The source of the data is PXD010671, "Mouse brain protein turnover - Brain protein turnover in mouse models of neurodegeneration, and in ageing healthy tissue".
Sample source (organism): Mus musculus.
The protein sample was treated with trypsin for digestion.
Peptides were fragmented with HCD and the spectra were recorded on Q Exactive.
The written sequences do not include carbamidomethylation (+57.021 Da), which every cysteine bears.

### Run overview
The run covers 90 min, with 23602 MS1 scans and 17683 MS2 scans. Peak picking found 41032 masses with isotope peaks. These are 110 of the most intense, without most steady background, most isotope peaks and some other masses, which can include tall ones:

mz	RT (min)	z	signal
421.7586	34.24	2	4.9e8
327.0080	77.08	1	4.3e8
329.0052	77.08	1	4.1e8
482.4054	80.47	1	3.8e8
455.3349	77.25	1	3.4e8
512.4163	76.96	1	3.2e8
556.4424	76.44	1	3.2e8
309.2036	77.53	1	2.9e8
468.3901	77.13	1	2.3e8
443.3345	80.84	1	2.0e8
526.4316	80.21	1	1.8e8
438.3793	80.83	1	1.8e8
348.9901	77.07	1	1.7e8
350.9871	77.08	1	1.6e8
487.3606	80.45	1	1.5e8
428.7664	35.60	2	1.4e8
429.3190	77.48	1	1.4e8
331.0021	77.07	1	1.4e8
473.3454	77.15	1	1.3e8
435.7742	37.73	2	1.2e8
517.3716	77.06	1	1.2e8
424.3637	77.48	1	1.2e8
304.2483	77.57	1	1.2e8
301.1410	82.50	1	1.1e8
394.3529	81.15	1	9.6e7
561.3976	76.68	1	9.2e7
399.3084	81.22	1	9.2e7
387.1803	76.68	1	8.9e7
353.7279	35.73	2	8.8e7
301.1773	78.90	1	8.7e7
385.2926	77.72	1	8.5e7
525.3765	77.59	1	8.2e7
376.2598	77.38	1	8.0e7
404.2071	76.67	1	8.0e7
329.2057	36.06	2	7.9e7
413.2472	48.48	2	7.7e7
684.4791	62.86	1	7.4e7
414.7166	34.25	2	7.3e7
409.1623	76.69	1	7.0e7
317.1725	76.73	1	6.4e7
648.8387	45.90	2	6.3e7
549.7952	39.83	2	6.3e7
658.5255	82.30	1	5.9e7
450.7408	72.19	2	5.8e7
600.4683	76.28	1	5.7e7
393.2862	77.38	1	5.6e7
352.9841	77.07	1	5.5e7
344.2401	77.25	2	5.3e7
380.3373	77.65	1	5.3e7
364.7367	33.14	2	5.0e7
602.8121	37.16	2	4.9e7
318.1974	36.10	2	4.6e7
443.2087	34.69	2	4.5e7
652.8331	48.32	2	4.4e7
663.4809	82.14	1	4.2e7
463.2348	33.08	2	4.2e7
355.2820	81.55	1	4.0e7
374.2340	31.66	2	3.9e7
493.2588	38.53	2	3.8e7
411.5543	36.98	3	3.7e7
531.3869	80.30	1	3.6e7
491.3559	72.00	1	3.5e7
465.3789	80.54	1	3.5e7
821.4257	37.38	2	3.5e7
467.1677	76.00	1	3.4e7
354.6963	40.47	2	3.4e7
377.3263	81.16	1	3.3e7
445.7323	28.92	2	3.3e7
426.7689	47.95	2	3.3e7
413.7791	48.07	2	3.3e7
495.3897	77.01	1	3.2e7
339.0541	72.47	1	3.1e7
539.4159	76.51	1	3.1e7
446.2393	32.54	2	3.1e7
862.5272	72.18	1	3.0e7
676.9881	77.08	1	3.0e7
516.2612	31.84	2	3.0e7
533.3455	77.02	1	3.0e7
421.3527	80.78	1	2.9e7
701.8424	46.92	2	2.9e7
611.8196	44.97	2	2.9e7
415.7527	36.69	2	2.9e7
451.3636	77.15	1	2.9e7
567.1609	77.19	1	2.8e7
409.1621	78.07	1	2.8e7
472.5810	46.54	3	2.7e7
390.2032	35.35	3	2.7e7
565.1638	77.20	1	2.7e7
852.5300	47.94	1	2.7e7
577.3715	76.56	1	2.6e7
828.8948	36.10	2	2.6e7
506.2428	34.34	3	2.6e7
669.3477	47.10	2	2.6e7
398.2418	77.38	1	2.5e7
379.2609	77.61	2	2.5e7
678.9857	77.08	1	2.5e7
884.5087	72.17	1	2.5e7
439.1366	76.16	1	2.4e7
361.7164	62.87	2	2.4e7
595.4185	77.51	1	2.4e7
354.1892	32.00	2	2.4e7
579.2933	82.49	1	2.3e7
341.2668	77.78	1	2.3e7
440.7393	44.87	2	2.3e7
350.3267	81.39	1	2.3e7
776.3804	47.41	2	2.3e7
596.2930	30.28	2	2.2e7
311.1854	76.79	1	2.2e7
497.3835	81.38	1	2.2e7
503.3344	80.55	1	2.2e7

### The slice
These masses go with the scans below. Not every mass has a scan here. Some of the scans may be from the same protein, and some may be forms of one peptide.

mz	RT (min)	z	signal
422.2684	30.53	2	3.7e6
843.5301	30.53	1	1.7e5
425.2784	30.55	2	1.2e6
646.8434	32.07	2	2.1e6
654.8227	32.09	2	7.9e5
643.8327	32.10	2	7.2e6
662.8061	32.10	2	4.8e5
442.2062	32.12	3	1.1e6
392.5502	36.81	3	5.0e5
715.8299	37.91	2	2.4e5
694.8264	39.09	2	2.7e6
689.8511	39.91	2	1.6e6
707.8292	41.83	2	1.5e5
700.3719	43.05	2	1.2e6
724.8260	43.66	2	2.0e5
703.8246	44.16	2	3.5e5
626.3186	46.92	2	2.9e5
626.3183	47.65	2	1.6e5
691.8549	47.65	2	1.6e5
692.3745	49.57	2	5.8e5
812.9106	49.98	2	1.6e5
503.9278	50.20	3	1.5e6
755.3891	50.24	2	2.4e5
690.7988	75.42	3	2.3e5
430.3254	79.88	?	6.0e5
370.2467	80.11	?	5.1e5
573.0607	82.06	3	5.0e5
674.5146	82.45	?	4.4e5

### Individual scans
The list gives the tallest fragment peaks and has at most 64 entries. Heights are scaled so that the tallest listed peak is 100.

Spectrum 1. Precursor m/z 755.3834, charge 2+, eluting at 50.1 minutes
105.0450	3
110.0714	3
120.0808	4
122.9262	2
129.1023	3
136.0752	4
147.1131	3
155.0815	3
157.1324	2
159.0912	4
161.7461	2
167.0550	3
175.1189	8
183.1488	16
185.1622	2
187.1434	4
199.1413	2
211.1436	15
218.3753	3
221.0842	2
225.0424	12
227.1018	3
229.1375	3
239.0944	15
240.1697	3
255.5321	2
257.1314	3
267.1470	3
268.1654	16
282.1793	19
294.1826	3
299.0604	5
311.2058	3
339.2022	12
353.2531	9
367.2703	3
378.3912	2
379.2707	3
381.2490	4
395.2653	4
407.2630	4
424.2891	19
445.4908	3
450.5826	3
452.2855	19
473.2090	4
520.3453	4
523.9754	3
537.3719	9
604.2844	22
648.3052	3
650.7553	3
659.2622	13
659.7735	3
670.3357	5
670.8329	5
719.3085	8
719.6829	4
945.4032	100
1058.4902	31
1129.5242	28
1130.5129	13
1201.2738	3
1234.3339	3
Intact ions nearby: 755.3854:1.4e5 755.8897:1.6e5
Peptide: LGPLALPEDHYER (0.99)
Peak annotations:
110.0714 → immonium H
136.0752 → immonium Y
155.0815 → int GP
175.1189 → y1
183.1488 → int PL-CO
211.1436 → int PL
227.1018 → int PE
240.1697 → a3
268.1654 → b3
282.1793 → int PLA
339.2022 → int GPLA
353.2531 → a4
381.2490 → b4
395.2653 → int PLAL
424.2891 → a5
452.2855 → b5
473.2090 → y7 2+
604.2844 → y4
670.3357 → y11 2+
670.8329 → y11 2+ isotope
719.3085 → y5
945.4032 → y7
1058.4902 → y8
1129.5242 → y9

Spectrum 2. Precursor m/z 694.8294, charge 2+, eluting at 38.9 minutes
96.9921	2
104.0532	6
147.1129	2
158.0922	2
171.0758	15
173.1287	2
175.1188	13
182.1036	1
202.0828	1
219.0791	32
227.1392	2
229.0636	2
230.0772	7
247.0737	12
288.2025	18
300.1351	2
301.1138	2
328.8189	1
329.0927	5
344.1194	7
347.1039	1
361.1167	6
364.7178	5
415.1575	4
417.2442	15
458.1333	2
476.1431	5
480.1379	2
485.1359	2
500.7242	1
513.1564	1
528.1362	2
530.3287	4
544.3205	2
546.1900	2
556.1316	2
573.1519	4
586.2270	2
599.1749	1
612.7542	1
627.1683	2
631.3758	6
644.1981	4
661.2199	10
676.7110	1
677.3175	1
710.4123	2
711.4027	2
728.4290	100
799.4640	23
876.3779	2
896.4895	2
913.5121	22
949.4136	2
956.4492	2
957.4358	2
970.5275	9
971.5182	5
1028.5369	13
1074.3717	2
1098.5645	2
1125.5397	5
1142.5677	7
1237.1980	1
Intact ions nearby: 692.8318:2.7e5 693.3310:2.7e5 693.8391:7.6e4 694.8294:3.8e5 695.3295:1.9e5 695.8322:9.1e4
Peptide: DMNDNAPTIEIR (0.99)
Peak annotations:
104.0532 → immonium M
158.0922 → y1-NH3
175.1188 → y1
202.0828 → int ND-CO
219.0791 → a2
229.0636 → b2-H2O
230.0772 → int ND
247.0737 → b2
288.2025 → y2
301.1138 → int DNA
344.1194 → int NDN
361.1167 → b3
364.7178 → y6 2+
415.1575 → int NDNA
417.2442 → y3
458.1333 → b4-H2O
476.1431 → b4
530.3287 → y4
631.3758 → y5
644.1981 → b6-NH3
661.2199 → b6
710.4123 → y6-H2O
711.4027 → y6-NH3
728.4290 → y6
799.4640 → y7
896.4895 → y8-NH3
913.5121 → y8
1028.5369 → y9
1142.5677 → y10

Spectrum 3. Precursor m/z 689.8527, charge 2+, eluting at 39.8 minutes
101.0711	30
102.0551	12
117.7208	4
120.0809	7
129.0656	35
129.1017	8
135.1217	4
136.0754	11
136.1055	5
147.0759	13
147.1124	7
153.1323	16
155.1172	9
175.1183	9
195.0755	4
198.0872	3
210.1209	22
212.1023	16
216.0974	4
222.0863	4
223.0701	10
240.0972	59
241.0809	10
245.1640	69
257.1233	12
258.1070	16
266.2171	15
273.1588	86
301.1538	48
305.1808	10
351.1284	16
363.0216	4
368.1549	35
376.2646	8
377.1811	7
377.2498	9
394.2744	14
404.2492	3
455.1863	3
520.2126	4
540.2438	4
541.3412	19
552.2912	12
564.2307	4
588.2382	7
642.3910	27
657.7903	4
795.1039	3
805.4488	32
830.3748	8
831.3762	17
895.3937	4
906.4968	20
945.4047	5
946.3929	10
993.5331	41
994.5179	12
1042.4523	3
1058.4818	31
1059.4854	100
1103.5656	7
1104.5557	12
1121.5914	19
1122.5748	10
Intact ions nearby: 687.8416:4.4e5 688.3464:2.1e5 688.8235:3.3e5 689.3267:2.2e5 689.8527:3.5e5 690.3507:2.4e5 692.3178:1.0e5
Peptide: EQQSTYTFQLK[+6.0201] (0.99)
Peak annotations:
101.0711 → immonium Q
102.0551 → a1
120.0809 → immonium F
135.1217 → y1-H2O
136.0754 → immonium Y
136.1055 → y1-NH3
153.1323 → y1
240.0972 → b2-H2O
241.0809 → b2-NH3
258.1070 → b2
266.2171 → y2
368.1549 → b3-H2O
376.2646 → y3-H2O
377.1811 → int TFQ
377.2498 → y3-NH3
394.2744 → y3
455.1863 → b4-H2O
540.2438 → int YTFQ
541.3412 → y4
552.2912 → y9-H2O 2+
642.3910 → y5
805.4488 → y6
906.4968 → y7
993.5331 → y8
1103.5656 → y9-H2O
1104.5557 → y9-NH3
1121.5914 → y9

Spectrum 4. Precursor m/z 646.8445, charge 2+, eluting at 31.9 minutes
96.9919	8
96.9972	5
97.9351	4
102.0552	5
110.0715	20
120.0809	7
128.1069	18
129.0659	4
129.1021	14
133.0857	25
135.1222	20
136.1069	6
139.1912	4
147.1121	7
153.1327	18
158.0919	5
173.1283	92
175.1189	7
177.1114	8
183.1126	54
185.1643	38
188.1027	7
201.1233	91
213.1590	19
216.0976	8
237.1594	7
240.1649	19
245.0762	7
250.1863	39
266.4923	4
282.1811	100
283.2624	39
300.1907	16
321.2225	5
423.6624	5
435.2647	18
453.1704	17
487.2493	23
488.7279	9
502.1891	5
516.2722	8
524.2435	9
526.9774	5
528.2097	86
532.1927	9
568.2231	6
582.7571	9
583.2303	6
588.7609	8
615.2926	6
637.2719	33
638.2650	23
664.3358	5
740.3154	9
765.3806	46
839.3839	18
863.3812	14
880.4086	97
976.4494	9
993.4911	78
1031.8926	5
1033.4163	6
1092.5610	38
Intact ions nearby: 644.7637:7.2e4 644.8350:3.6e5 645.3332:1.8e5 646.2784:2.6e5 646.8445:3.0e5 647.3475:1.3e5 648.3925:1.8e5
Peptide: VTVLDTNDNAPK[+6.0201] (0.99)
Peak annotations:
135.1222 → y1-H2O
136.1069 → y1-NH3
153.1327 → y1
173.1283 → a2
183.1126 → b2-H2O
185.1643 → int VL-CO
188.1027 → int TN-CO
201.1233 → b2
213.1590 → int VL
216.0976 → int TN
250.1863 → y2
282.1811 → b3-H2O
300.1907 → b3
321.2225 → y3
435.2647 → y4
664.3358 → y6
765.3806 → y7
863.3812 → y8-NH3
880.4086 → y8
993.4911 → y9
1092.5610 → y10

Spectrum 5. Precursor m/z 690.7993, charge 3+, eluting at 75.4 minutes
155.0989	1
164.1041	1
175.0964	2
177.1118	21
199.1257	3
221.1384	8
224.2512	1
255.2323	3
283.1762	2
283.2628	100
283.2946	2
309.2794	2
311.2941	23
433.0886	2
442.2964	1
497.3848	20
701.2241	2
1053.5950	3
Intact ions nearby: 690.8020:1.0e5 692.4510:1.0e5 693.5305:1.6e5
Peptide: no confident match

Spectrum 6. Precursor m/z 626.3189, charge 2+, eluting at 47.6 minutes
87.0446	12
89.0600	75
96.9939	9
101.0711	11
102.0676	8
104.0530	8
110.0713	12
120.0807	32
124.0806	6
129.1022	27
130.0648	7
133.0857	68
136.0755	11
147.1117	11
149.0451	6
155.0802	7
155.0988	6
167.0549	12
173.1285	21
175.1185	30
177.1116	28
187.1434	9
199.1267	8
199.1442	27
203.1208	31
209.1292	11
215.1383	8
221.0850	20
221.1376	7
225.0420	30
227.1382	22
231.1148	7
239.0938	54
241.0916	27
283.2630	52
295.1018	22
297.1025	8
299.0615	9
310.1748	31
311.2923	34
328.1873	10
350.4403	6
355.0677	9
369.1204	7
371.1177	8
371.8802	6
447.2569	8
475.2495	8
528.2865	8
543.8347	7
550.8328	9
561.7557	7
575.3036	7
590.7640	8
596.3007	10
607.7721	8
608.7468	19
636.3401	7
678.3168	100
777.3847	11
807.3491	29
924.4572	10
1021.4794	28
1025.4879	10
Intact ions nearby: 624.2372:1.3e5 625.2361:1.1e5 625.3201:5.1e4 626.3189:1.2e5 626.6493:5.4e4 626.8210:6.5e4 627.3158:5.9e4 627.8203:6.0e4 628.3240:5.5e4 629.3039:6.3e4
Peptide: [+26.0157]-LSTFVPYQDR (0.85)
Peak annotations:
101.0711 → immonium Q
120.0807 → immonium F
136.0755 → immonium Y
175.1185 → y1
199.1442 → a2
209.1292 → b2-H2O
227.1382 → b2
310.1748 → b3-H2O
328.1873 → b3
447.2569 → a4
475.2495 → b4
678.3168 → y5
777.3847 → y6
924.4572 → y7
1025.4879 → y8

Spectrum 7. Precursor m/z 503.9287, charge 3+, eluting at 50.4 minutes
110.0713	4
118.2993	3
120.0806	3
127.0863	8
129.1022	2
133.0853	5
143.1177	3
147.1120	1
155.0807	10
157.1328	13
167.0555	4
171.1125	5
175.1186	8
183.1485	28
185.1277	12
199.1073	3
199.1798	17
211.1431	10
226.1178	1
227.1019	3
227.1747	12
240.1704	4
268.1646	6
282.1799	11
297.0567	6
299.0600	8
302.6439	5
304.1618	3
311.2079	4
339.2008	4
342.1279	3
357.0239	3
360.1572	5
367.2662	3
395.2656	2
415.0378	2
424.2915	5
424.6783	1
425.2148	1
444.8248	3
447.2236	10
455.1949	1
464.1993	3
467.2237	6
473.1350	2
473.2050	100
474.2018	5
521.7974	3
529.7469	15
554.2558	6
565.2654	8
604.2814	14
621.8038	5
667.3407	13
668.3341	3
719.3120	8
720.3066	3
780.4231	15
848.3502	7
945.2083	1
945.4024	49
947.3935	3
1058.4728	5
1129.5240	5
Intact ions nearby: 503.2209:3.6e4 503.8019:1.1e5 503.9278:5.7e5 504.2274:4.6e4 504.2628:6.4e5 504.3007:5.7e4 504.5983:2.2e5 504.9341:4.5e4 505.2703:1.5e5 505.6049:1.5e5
Same neutral mass as scan 1, at another charge and at about the same time. Recurring here: scan 1's b3, y1, y4, y5, y7, y7 2+ and y9.
Peptide: LGPLALPEDHYER (0.99)
Peak annotations:
110.0713 → immonium H
127.0863 → int GP-CO
143.1177 → a2
155.0807 → int GP
157.1328 → int LA-CO
171.1125 → b2
175.1186 → y1
183.1485 → int PL-CO
185.1277 → int LA
199.1073 → int PE-CO
211.1431 → int PL
227.1019 → int PE
240.1704 → a3
268.1646 → b3
282.1799 → int PLA
302.6439 → y4 2+
304.1618 → y2
339.2008 → int GPLA
342.1279 → int PED
360.1572 → y5 2+
395.2656 → int PLAL
424.6783 → y6 2+
447.2236 → y11 3+
464.1993 → y7-H2O 2+
467.2237 → y3
473.2050 → y7 2+
529.7469 → y8 2+
565.2654 → y9 2+
604.2814 → y4
621.8038 → y10 2+
668.3341 → b12 2+
719.3120 → y5
848.3502 → y6
945.4024 → y7
1129.5240 → y9

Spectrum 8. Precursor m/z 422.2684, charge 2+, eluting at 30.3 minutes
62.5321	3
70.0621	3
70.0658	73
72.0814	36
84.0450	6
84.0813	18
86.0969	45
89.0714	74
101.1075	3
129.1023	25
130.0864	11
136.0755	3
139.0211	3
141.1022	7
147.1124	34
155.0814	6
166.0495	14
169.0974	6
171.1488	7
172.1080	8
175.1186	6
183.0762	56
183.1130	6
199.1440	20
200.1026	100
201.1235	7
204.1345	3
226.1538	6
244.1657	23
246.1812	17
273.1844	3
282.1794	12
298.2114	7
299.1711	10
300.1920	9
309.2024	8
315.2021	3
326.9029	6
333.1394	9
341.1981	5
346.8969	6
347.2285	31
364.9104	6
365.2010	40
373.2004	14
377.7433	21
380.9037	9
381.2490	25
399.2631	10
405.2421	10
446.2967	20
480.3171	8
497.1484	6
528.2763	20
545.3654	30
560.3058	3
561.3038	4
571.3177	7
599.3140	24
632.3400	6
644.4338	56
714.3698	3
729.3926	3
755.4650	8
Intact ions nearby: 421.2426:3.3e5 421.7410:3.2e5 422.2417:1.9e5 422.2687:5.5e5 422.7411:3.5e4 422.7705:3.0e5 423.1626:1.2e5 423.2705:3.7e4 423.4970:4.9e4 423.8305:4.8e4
Peptide: AQVVVTVK (0.99)
Peak annotations:
72.0814 → immonium V
84.0450 → immonium Q-NH3
84.0813 → immonium K-NH3
101.1075 → immonium K
129.1023 → y1-H2O
130.0864 → y1-NH3
147.1124 → y1
171.1488 → int VV-CO
172.1080 → a2
183.0762 → b2-NH3
183.1130 → int VT-H2O
199.1440 → int VV
200.1026 → b2
201.1235 → int VT
246.1812 → y2
273.1844 → y5 2+
282.1794 → int VVT-H2O
298.2114 → int VVV
299.1711 → b3
300.1920 → int VVT
347.2285 → y3
377.7433 → y7-H2O 2+
399.2631 → int VVVT
446.2967 → y4
545.3654 → y5
644.4338 → y6
755.4650 → y7-NH3

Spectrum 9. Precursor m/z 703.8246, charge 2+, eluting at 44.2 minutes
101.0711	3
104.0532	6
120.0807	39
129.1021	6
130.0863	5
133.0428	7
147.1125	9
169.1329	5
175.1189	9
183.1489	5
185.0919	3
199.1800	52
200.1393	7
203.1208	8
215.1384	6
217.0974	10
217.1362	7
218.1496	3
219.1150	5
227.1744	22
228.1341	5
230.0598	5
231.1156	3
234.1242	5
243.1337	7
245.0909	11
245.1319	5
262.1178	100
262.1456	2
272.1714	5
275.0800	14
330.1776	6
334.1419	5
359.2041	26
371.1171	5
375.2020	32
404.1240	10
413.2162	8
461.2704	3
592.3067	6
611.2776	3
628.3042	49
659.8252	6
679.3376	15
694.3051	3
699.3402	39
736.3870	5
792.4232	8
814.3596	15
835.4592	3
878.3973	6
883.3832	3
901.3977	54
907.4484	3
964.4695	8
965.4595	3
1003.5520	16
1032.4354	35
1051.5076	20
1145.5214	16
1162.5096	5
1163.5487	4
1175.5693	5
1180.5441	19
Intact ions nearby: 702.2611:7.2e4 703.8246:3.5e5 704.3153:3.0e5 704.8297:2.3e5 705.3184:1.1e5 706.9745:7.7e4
Peptide: FNLMSDAPGDSPR (0.99)
Peak annotations:
104.0532 → immonium M
120.0807 → immonium F
175.1189 → y1
185.0919 → int SP
200.1393 → int NL-CO
217.1362 → int LM-CO
228.1341 → int NL
234.1242 → a2
245.0909 → b2-NH3
245.1319 → int LM
262.1178 → b2
272.1714 → y2
359.2041 → y3
375.2020 → b3
611.2776 → y6-NH3
628.3042 → y6
699.3402 → y7
814.3596 → y8
883.3832 → y9-H2O
901.3977 → y9
1032.4354 → y10
1145.5214 → y11
Probably co-isolated: LLESGDLSMNSIK [z=2] - y1 147.1125, b2 227.1744, y4 461.2704, y5 592.3067, y6 679.3376, y7 792.4232, y8 907.4484, y9 964.4695, y10 1051.5076, y11 1180.5441

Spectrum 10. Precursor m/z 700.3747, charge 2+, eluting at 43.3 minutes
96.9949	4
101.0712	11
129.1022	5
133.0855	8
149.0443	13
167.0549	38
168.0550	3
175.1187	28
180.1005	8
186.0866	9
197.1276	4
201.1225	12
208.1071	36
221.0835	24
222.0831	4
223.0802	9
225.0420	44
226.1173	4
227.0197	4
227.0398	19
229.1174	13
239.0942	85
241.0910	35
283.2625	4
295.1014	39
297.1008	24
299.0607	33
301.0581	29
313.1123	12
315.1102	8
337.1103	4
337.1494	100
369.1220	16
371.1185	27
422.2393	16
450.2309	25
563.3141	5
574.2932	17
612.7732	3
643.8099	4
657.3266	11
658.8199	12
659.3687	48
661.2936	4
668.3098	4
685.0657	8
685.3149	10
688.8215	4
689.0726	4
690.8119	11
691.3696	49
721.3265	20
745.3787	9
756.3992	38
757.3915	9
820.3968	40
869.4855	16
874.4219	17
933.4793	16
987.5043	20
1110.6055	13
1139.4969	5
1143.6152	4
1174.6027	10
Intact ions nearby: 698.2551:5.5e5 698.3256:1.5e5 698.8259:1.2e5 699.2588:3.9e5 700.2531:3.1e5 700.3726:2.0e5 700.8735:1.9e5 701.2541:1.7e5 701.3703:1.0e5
Peptide: QPQLIVM[+15.9949]GNLDR (0.99)
Peak annotations:
101.0712 → a1
175.1187 → y1
208.1071 → b2-H2O
226.1173 → b2
337.1494 → b3-NH3
450.2309 → b4-NH3
563.3141 → b5-NH3
574.2932 → y5
657.3266 → y6-CH4SO
691.3696 → prec-H2O 2+
721.3265 → y6
756.3992 → y7-CH4SO
820.3968 → y7
869.4855 → y8-CH4SO
933.4793 → y8
1110.6055 → b10

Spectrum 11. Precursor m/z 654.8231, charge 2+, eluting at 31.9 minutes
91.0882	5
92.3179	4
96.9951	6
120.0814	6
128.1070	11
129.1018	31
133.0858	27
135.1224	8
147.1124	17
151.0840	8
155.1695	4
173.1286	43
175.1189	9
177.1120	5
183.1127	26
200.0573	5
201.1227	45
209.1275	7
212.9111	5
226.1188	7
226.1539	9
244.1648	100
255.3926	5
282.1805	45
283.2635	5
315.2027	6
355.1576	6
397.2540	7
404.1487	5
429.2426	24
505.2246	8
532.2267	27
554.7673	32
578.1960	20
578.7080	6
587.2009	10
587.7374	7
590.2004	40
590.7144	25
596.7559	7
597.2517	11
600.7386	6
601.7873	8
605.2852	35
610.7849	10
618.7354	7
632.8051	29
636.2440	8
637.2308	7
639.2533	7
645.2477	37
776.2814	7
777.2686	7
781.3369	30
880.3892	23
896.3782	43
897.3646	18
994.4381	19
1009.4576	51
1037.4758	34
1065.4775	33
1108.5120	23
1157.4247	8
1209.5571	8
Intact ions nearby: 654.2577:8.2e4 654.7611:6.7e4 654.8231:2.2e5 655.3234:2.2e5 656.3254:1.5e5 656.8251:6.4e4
Compared with scan 4, the neutral mass is about 15.96 Da heavier. Recurring here: that scan's b2. Shifted by that mass: scan 4's y7 to 781.3369, y8 to 896.3782, y9 to 1009.4576, y10 to 1108.5120.
Peptide: VTVLDTNDNAPK with a sodium ion in place of a proton (+21.982 Da); the site is not settled (0.90)
Peak annotations:
129.1018 → y1-H2O
147.1124 → y1
173.1286 → a2
183.1127 → b2-H2O
201.1227 → b2
226.1539 → y2-H2O
244.1648 → y2
282.1805 → b3-H2O
315.2027 → y3
429.2426 → y4
505.2246 → y9 2+
554.7673 → y10 2+
605.2852 → y11 2+
781.3369 → y7
880.3892 → b8
896.3782 → y8
994.4381 → b9
1009.4576 → y9
1037.4758 → a10
1065.4775 → b10
1108.5120 → y10
1209.5571 → y11

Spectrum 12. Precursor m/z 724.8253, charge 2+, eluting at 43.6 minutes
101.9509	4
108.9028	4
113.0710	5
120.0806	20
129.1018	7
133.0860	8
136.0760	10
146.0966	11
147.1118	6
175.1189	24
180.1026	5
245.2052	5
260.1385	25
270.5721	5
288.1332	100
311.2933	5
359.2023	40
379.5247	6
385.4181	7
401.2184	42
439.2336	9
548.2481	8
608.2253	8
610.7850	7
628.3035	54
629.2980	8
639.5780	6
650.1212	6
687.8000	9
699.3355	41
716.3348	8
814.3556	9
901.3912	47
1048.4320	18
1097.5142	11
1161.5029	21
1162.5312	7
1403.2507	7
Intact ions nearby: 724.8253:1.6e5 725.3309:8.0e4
Compared with scan 9, this peptide measures about 42.00 Da heavier. The peaks in common include scan 9's y1, y3, y6, y7, y8 and y9.
Peptide: [+26.0157]-FNLM[+15.9949]SDAPGDSPR (0.85)
Peak annotations:
120.0806 → immonium F
146.0966 → a1
175.1189 → y1
260.1385 → a2
288.1332 → b2
359.2023 → y3
401.2184 → b3
548.2481 → b4
628.3035 → y6
699.3355 → y7
814.3556 → y8
901.3912 → y9
1048.4320 → y10
1097.5142 → y11-CH4SO
1161.5029 → y11

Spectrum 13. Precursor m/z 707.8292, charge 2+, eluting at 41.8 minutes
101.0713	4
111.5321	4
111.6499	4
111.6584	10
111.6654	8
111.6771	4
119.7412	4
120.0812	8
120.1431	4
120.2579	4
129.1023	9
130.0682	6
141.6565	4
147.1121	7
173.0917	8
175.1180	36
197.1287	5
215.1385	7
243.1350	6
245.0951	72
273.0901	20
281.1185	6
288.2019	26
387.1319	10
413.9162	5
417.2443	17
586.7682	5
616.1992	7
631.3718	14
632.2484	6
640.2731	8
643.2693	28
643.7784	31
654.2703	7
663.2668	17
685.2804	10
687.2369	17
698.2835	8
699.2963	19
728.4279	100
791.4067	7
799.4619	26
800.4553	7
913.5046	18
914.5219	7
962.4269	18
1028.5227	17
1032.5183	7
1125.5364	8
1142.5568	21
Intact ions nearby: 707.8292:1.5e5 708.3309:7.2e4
Relative to scan 2, this peptide measures about 26.00 Da heavier. Shared peaks include that scan's y1, y2, y3, y5, y6, y7, y8 and y9.
Peptide: [+26.0157]-DMNDNAPTIEIR (0.85)
Peak annotations:
175.1180 → y1
197.1287 → int TI-H2O
215.1385 → int TI
243.1350 → int IE
245.0951 → a2
273.0901 → b2
288.2019 → y2
387.1319 → b3
417.2443 → y3
616.1992 → b5
631.3718 → y5
687.2369 → b6
728.4279 → y6
799.4619 → y7
913.5046 → y8
1028.5227 → y9
1125.5364 → y10-NH3

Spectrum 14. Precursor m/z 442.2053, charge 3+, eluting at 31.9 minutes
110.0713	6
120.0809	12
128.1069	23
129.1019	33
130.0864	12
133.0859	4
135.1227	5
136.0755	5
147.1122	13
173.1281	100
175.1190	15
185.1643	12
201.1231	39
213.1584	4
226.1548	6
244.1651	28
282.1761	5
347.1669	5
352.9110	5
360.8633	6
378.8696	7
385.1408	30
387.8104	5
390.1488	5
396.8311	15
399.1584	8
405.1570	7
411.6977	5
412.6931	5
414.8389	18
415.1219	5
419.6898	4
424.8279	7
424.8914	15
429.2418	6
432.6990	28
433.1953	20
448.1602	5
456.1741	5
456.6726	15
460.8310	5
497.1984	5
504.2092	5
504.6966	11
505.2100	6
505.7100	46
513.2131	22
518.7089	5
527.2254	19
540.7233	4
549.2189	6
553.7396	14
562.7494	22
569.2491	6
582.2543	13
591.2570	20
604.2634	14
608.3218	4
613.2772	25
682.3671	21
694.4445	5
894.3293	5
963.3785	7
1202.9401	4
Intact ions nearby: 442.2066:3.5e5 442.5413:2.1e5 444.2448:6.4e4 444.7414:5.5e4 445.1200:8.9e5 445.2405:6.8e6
Compared with scan 11, this peptide measures about 15.96 Da heavier. Shared peaks include that scan's b2, y1, y2 and y4. Shifted by that mass, divided by the ion's charge: scan 11's y9 2+ to 513.2131, y10 2+ to 562.7494, y11 2+ to 613.2772.
Peptide: VTVLDTNDNAPK with a calcium ion in place of two protons (+37.947 Da); the site is not settled (0.90)
Peak annotations:
129.1019 → y1-H2O
130.0864 → y1-NH3
147.1122 → y1
173.1281 → a2
185.1643 → int VL-CO
201.1231 → b2
213.1584 → int VL
226.1548 → y2-H2O
244.1651 → y2
282.1761 → b3-H2O
390.1488 → y7-H2O 2+
399.1584 → y7 2+
429.2418 → y4
448.1602 → y8-NH3 2+
456.6726 → y8 2+
504.2092 → y9-H2O 2+
504.6966 → y9-NH3 2+
513.2131 → y9 2+
553.7396 → y10-H2O 2+
562.7494 → y10 2+
604.2634 → y11-H2O 2+
613.2772 → y11 2+
894.3293 → y8-H2O

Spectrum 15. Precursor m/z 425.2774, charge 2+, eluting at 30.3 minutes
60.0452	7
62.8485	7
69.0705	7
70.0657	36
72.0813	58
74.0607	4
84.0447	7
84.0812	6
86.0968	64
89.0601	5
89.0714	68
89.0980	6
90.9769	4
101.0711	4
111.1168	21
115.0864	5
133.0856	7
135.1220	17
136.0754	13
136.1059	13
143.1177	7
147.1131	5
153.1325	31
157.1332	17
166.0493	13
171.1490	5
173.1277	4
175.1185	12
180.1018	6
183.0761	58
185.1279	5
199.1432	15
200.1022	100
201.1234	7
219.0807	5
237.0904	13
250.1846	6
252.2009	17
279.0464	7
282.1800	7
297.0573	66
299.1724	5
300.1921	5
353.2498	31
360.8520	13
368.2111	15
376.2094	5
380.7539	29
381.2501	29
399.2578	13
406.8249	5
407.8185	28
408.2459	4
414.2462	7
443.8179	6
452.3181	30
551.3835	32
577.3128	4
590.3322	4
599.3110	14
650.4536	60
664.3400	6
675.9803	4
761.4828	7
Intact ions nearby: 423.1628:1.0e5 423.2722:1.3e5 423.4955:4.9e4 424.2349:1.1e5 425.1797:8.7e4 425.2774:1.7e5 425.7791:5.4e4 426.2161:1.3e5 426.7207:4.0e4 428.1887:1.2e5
Relative to scan 8, this peptide measures about 6.02 Da heavier. The peaks in common include scan 8's b2 and b3. Shifted by that mass: scan 8's y1 to 153.1325, y2 to 252.2009, y3 to 353.2498, y4 to 452.3181, y5 to 551.3835.
Peptide: AQVVVTVK[+6.0201] (0.99)
Peak annotations:
72.0813 → immonium V
74.0607 → immonium T
84.0447 → immonium Q-NH3
101.0711 → immonium Q
135.1220 → y1-H2O
136.1059 → y1-NH3
153.1325 → y1
171.1490 → int VV-CO
173.1277 → int VT-CO
183.0761 → b2-NH3
199.1432 → int VV
200.1022 → b2
201.1234 → int VT
252.2009 → y2
282.1800 → int VVT-H2O
299.1724 → b3
300.1921 → int VVT
353.2498 → y3
380.7539 → y7-H2O 2+
381.2501 → y7-NH3 2+
399.2578 → int VVVT
452.3181 → y4
551.3835 → y5
650.4536 → y6
761.4828 → y7-NH3

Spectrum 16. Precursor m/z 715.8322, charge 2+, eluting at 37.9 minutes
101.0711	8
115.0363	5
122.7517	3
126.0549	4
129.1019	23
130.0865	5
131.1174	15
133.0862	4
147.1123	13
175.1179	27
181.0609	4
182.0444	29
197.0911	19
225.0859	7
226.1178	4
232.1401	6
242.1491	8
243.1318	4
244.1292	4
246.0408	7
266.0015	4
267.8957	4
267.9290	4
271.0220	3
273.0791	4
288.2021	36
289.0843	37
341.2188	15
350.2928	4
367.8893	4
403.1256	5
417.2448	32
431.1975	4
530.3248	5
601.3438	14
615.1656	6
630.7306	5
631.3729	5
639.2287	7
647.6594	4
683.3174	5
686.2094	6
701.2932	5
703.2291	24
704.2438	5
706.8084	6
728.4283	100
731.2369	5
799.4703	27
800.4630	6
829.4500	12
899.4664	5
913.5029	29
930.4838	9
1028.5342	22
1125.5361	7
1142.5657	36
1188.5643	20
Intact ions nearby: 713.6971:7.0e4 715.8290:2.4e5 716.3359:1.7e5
Peptide: [+42.0106]-DMNDNAPTIEIR (0.50)
Peak annotations:
175.1179 → y1
243.1318 → int IE
288.2021 → y2
289.0843 → b2
403.1256 → b3
417.2448 → y3
530.3248 → y4
615.1656 → b5-NH3
631.3729 → y5
686.2094 → b6-NH3
703.2291 → b6
728.4283 → y6
799.4703 → y7
913.5029 → y8
1028.5342 → y9
1125.5361 → y10-NH3
1142.5657 → y10

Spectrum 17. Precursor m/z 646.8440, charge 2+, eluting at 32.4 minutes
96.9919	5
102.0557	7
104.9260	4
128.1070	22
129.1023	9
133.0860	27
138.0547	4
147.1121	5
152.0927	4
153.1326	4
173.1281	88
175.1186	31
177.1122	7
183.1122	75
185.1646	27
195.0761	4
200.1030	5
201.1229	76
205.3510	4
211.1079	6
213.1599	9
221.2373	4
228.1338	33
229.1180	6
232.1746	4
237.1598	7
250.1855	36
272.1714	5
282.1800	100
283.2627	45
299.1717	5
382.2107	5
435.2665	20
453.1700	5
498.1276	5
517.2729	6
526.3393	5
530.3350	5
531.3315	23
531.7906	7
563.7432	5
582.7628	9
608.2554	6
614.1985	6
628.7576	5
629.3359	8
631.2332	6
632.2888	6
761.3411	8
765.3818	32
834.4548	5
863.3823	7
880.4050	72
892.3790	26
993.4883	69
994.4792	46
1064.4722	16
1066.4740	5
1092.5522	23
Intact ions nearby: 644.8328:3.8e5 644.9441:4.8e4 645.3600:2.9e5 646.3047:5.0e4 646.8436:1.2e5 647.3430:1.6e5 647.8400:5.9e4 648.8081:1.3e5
Same precursor as scan 4. Recurring here: that scan's b2, y1, y2, y4, y7, y8, y9 and y10.
Peptide: VTVLDTNDNAPK[+6.0201] (0.99)
Peak annotations:
153.1326 → y1
173.1281 → a2
183.1122 → b2-H2O
185.1646 → int VL-CO
201.1229 → b2
213.1599 → int VL
229.1180 → int LD
232.1746 → y2-H2O
250.1855 → y2
282.1800 → b3-H2O
435.2665 → y4
765.3818 → y7
863.3823 → y8-NH3
880.4050 → y8
993.4883 → y9
1092.5522 → y10

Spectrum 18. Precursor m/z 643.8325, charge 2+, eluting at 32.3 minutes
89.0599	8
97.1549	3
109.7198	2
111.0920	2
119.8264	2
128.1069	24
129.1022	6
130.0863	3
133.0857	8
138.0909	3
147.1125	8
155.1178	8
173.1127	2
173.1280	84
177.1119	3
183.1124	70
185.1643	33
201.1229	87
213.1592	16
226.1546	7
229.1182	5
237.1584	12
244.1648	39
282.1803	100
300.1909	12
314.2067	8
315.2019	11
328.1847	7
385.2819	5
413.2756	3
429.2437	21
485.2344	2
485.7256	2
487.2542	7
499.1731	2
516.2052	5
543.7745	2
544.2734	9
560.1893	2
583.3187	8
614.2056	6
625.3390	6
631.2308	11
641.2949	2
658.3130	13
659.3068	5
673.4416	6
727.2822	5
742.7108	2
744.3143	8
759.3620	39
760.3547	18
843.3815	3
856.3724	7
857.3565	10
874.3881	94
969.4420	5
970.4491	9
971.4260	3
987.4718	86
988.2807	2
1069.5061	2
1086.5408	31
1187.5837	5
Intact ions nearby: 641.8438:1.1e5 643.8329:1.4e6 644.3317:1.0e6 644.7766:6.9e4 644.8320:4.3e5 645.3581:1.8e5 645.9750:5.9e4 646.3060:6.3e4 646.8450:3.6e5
Compared with scan 17, this peptide measures about 6.02 Da lighter. Shared peaks include that scan's b2. Shifted by that mass: that scan's y1 to 147.1125, y2 to 244.1648, y4 to 429.2437, y7 to 759.3620, y8 to 874.3881.
Peptide: VTVLDTNDNAPK (0.99)
Peak annotations:
129.1022 → y1-H2O
130.0863 → y1-NH3
147.1125 → y1
173.1280 → a2
183.1124 → b2-H2O
185.1643 → int VL-CO
201.1229 → b2
213.1592 → int VL
226.1546 → y2-H2O
229.1182 → int LD
244.1648 → y2
282.1803 → b3-H2O
300.1909 → b3
314.2067 → int TVL
315.2019 → y3
328.1847 → int VLD
385.2819 → a4
413.2756 → b4
429.2437 → y4
485.2344 → y9-H2O 2+
485.7256 → y9-NH3 2+
543.7745 → y10 2+
544.2734 → y5
658.3130 → y6
759.3620 → y7
856.3724 → y8-H2O
857.3565 → y8-NH3
874.3881 → y8
970.4491 → y9-NH3
987.4718 → y9
1069.5061 → y10-NH3
1086.5408 → y10
1187.5837 → y11

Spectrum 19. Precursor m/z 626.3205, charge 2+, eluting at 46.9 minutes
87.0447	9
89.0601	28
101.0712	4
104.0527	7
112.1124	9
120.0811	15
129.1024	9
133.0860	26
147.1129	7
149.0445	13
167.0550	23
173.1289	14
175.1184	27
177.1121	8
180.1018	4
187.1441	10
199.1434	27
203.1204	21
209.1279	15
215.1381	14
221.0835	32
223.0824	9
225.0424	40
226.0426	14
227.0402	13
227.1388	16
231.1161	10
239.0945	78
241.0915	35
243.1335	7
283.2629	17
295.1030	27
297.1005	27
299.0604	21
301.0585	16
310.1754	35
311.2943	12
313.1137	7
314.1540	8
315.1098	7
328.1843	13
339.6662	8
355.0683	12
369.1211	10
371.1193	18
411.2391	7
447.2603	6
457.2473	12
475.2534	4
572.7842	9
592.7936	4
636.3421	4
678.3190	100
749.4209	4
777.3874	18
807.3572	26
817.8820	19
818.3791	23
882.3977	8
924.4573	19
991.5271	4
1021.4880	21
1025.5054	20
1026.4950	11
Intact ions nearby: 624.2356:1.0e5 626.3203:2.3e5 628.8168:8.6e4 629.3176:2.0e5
The same precursor as scan 6. The peaks in common include scan 6's b2, b3, b4, y1, y5, y6, y7 and y8.
Peptide: [+26.0157]-LSTFVPYQDR (0.85)
Peak annotations:
101.0712 → immonium Q
112.1124 → a1
120.0811 → immonium F
175.1184 → y1
199.1434 → a2
209.1279 → b2-H2O
227.1388 → b2
310.1754 → b3-H2O
328.1843 → b3
339.6662 → y5 2+
447.2603 → a4
457.2473 → b4-H2O
475.2534 → b4
678.3190 → y5
777.3874 → y6
924.4573 → y7
1025.5054 → y8

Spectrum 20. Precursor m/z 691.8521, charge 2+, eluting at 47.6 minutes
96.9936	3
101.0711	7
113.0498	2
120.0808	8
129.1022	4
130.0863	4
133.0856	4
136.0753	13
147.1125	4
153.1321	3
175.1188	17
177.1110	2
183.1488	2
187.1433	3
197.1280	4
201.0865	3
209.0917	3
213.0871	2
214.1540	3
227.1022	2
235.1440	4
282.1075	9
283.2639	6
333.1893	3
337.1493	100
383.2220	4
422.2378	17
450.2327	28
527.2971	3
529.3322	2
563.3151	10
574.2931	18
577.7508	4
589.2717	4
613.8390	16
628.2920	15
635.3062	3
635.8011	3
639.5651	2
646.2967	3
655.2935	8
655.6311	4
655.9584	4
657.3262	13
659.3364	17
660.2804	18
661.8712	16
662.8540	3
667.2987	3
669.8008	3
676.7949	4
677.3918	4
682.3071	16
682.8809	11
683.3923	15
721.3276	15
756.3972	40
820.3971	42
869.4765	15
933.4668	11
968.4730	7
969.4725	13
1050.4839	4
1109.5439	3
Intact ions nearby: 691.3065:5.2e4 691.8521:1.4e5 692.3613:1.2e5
Against scan 10, the neutral mass is about 17.05 Da lighter. Shared peaks include scan 10's y1, y5, y6 and y7.
Peptide: [-17.0265]-QPQLIVM[+15.9949]GNLDR (0.90)
Peak annotations:
101.0711 → immonium Q
175.1188 → y1
209.0917 → b2
337.1493 → b3
422.2378 → a4
450.2327 → b4
563.3151 → b5
574.2931 → y5
657.3262 → y6-CH4SO
721.3276 → y6
756.3972 → y7-CH4SO
820.3971 → y7
869.4765 → y8-CH4SO

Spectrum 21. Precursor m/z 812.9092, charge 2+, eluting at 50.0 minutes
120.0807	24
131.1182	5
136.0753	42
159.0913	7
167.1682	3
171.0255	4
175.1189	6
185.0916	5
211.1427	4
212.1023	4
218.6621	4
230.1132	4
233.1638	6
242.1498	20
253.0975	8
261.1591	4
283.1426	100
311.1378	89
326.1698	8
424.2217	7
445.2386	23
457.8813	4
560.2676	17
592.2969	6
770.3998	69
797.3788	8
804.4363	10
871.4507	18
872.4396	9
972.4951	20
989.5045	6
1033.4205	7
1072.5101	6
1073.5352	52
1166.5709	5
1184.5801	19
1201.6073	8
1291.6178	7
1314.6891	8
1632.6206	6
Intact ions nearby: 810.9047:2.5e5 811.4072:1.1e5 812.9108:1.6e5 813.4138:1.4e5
Peptide: YFLQTTTPLDYEK[+6.0201] (0.99)
Peak annotations:
120.0807 → immonium F
136.0753 → immonium Y
211.1427 → int PL
212.1023 → int QT-H2O
230.1132 → int QT
233.1638 → int FL-CO
242.1498 → int LQ
261.1591 → int FL
283.1426 → a2
311.1378 → b2
326.1698 → int PLD
424.2217 → b3
445.2386 → y3
560.2676 → y4
592.2969 → y10-H2O 2+
770.3998 → y6
871.4507 → y7
972.4951 → y8
1073.5352 → y9
1184.5801 → y10-NH3
1201.6073 → y10
1314.6891 → y11

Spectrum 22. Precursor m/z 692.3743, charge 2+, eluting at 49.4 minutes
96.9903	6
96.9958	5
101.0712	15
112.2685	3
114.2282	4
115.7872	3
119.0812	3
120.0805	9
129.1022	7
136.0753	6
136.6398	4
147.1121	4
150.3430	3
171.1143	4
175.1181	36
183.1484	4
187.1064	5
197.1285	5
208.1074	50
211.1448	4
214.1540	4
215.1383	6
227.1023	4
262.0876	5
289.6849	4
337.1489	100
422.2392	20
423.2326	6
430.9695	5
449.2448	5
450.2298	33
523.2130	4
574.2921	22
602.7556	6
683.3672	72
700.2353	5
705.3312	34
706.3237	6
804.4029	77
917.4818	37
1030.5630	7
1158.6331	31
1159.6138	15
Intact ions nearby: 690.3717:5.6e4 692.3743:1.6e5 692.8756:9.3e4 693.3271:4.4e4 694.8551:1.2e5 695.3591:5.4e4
Relative to scan 10, the neutral mass is about 16.00 Da lighter. Shared peaks include scan 10's y1 and y5. Moved by the same mass: scan 10's y6 to 705.3312, y7 to 804.4029, y8 to 917.4818.
Peptide: QPQLIVMGNLDR (0.99)
Peak annotations:
101.0712 → a1
175.1181 → y1
208.1074 → b2-H2O
337.1489 → b3-NH3
449.2448 → b4-H2O
450.2298 → b4-NH3
574.2921 → y5
683.3672 → prec-H2O 2+
705.3312 → y6
804.4029 → y7
917.4818 → y8
1030.5630 → y9
1158.6331 → y10

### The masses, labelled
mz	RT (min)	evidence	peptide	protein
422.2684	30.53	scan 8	AQVVVTVK	Pcdh1
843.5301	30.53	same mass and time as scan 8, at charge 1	AQVVVTVK	Pcdh1
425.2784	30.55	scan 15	AQVVVTVK[+6.0201]	Pcdh1
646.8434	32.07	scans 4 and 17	VTVLDTNDNAPK[+6.0201]	Pcdh1
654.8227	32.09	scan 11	VTVLDTNDNAPK with a sodium ion in place of a proton (+21.982 Da); the site is not settled	Pcdh1
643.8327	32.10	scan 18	VTVLDTNDNAPK	Pcdh1
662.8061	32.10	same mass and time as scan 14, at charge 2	VTVLDTNDNAPK, carrying a calcium ion in place of two protons (+37.947 Da) at an undetermined site	Pcdh1
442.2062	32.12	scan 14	VTVLDTNDNAPK, carrying a calcium ion in place of two protons (+37.947 Da) at an undetermined site	Pcdh1
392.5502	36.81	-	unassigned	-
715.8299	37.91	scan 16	[+42.0106]-DMNDNAPTIEIR (only a guess)	Pcdh1, if the peptide is right
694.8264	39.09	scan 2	DMNDNAPTIEIR	Pcdh1
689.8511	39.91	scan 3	EQQSTYTFQLK[+6.0201]	Pcdh1
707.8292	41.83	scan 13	[+26.0157]-DMNDNAPTIEIR	Pcdh1
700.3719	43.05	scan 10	QPQLIVM[+15.9949]GNLDR	Pcdh1
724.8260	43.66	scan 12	[+26.0157]-FNLM[+15.9949]SDAPGDSPR	Pcdh1
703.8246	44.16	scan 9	FNLMSDAPGDSPR	Pcdh1
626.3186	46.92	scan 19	[+26.0157]-LSTFVPYQDR	Pcdh1
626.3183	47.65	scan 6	[+26.0157]-LSTFVPYQDR	Pcdh1
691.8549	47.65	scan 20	[-17.0265]-QPQLIVM[+15.9949]GNLDR	Pcdh1
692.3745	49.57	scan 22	QPQLIVMGNLDR	Pcdh1
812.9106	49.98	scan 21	YFLQTTTPLDYEK[+6.0201]	Pcdh1
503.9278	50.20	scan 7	LGPLALPEDHYER	Pcdh1
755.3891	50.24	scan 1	LGPLALPEDHYER	Pcdh1
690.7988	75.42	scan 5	unassigned	-
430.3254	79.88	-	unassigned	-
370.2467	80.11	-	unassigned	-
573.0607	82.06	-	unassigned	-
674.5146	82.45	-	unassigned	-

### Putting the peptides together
- Scans 1, 2, 3, 4, 6, 7, 8, 9, 10, 11, 12, 13, 14, 15, 17, 18, 19, 20, 21 and 22: 9 peptides of Protocadherin 1 (Pcdh1, F7BJK1). These scans cover residues 68-79, 107-118, 210-229, 295-307, 515-525, 778-790, 918-930 and 991-1000 of its 1077 residues. Scan 16 may belong here too.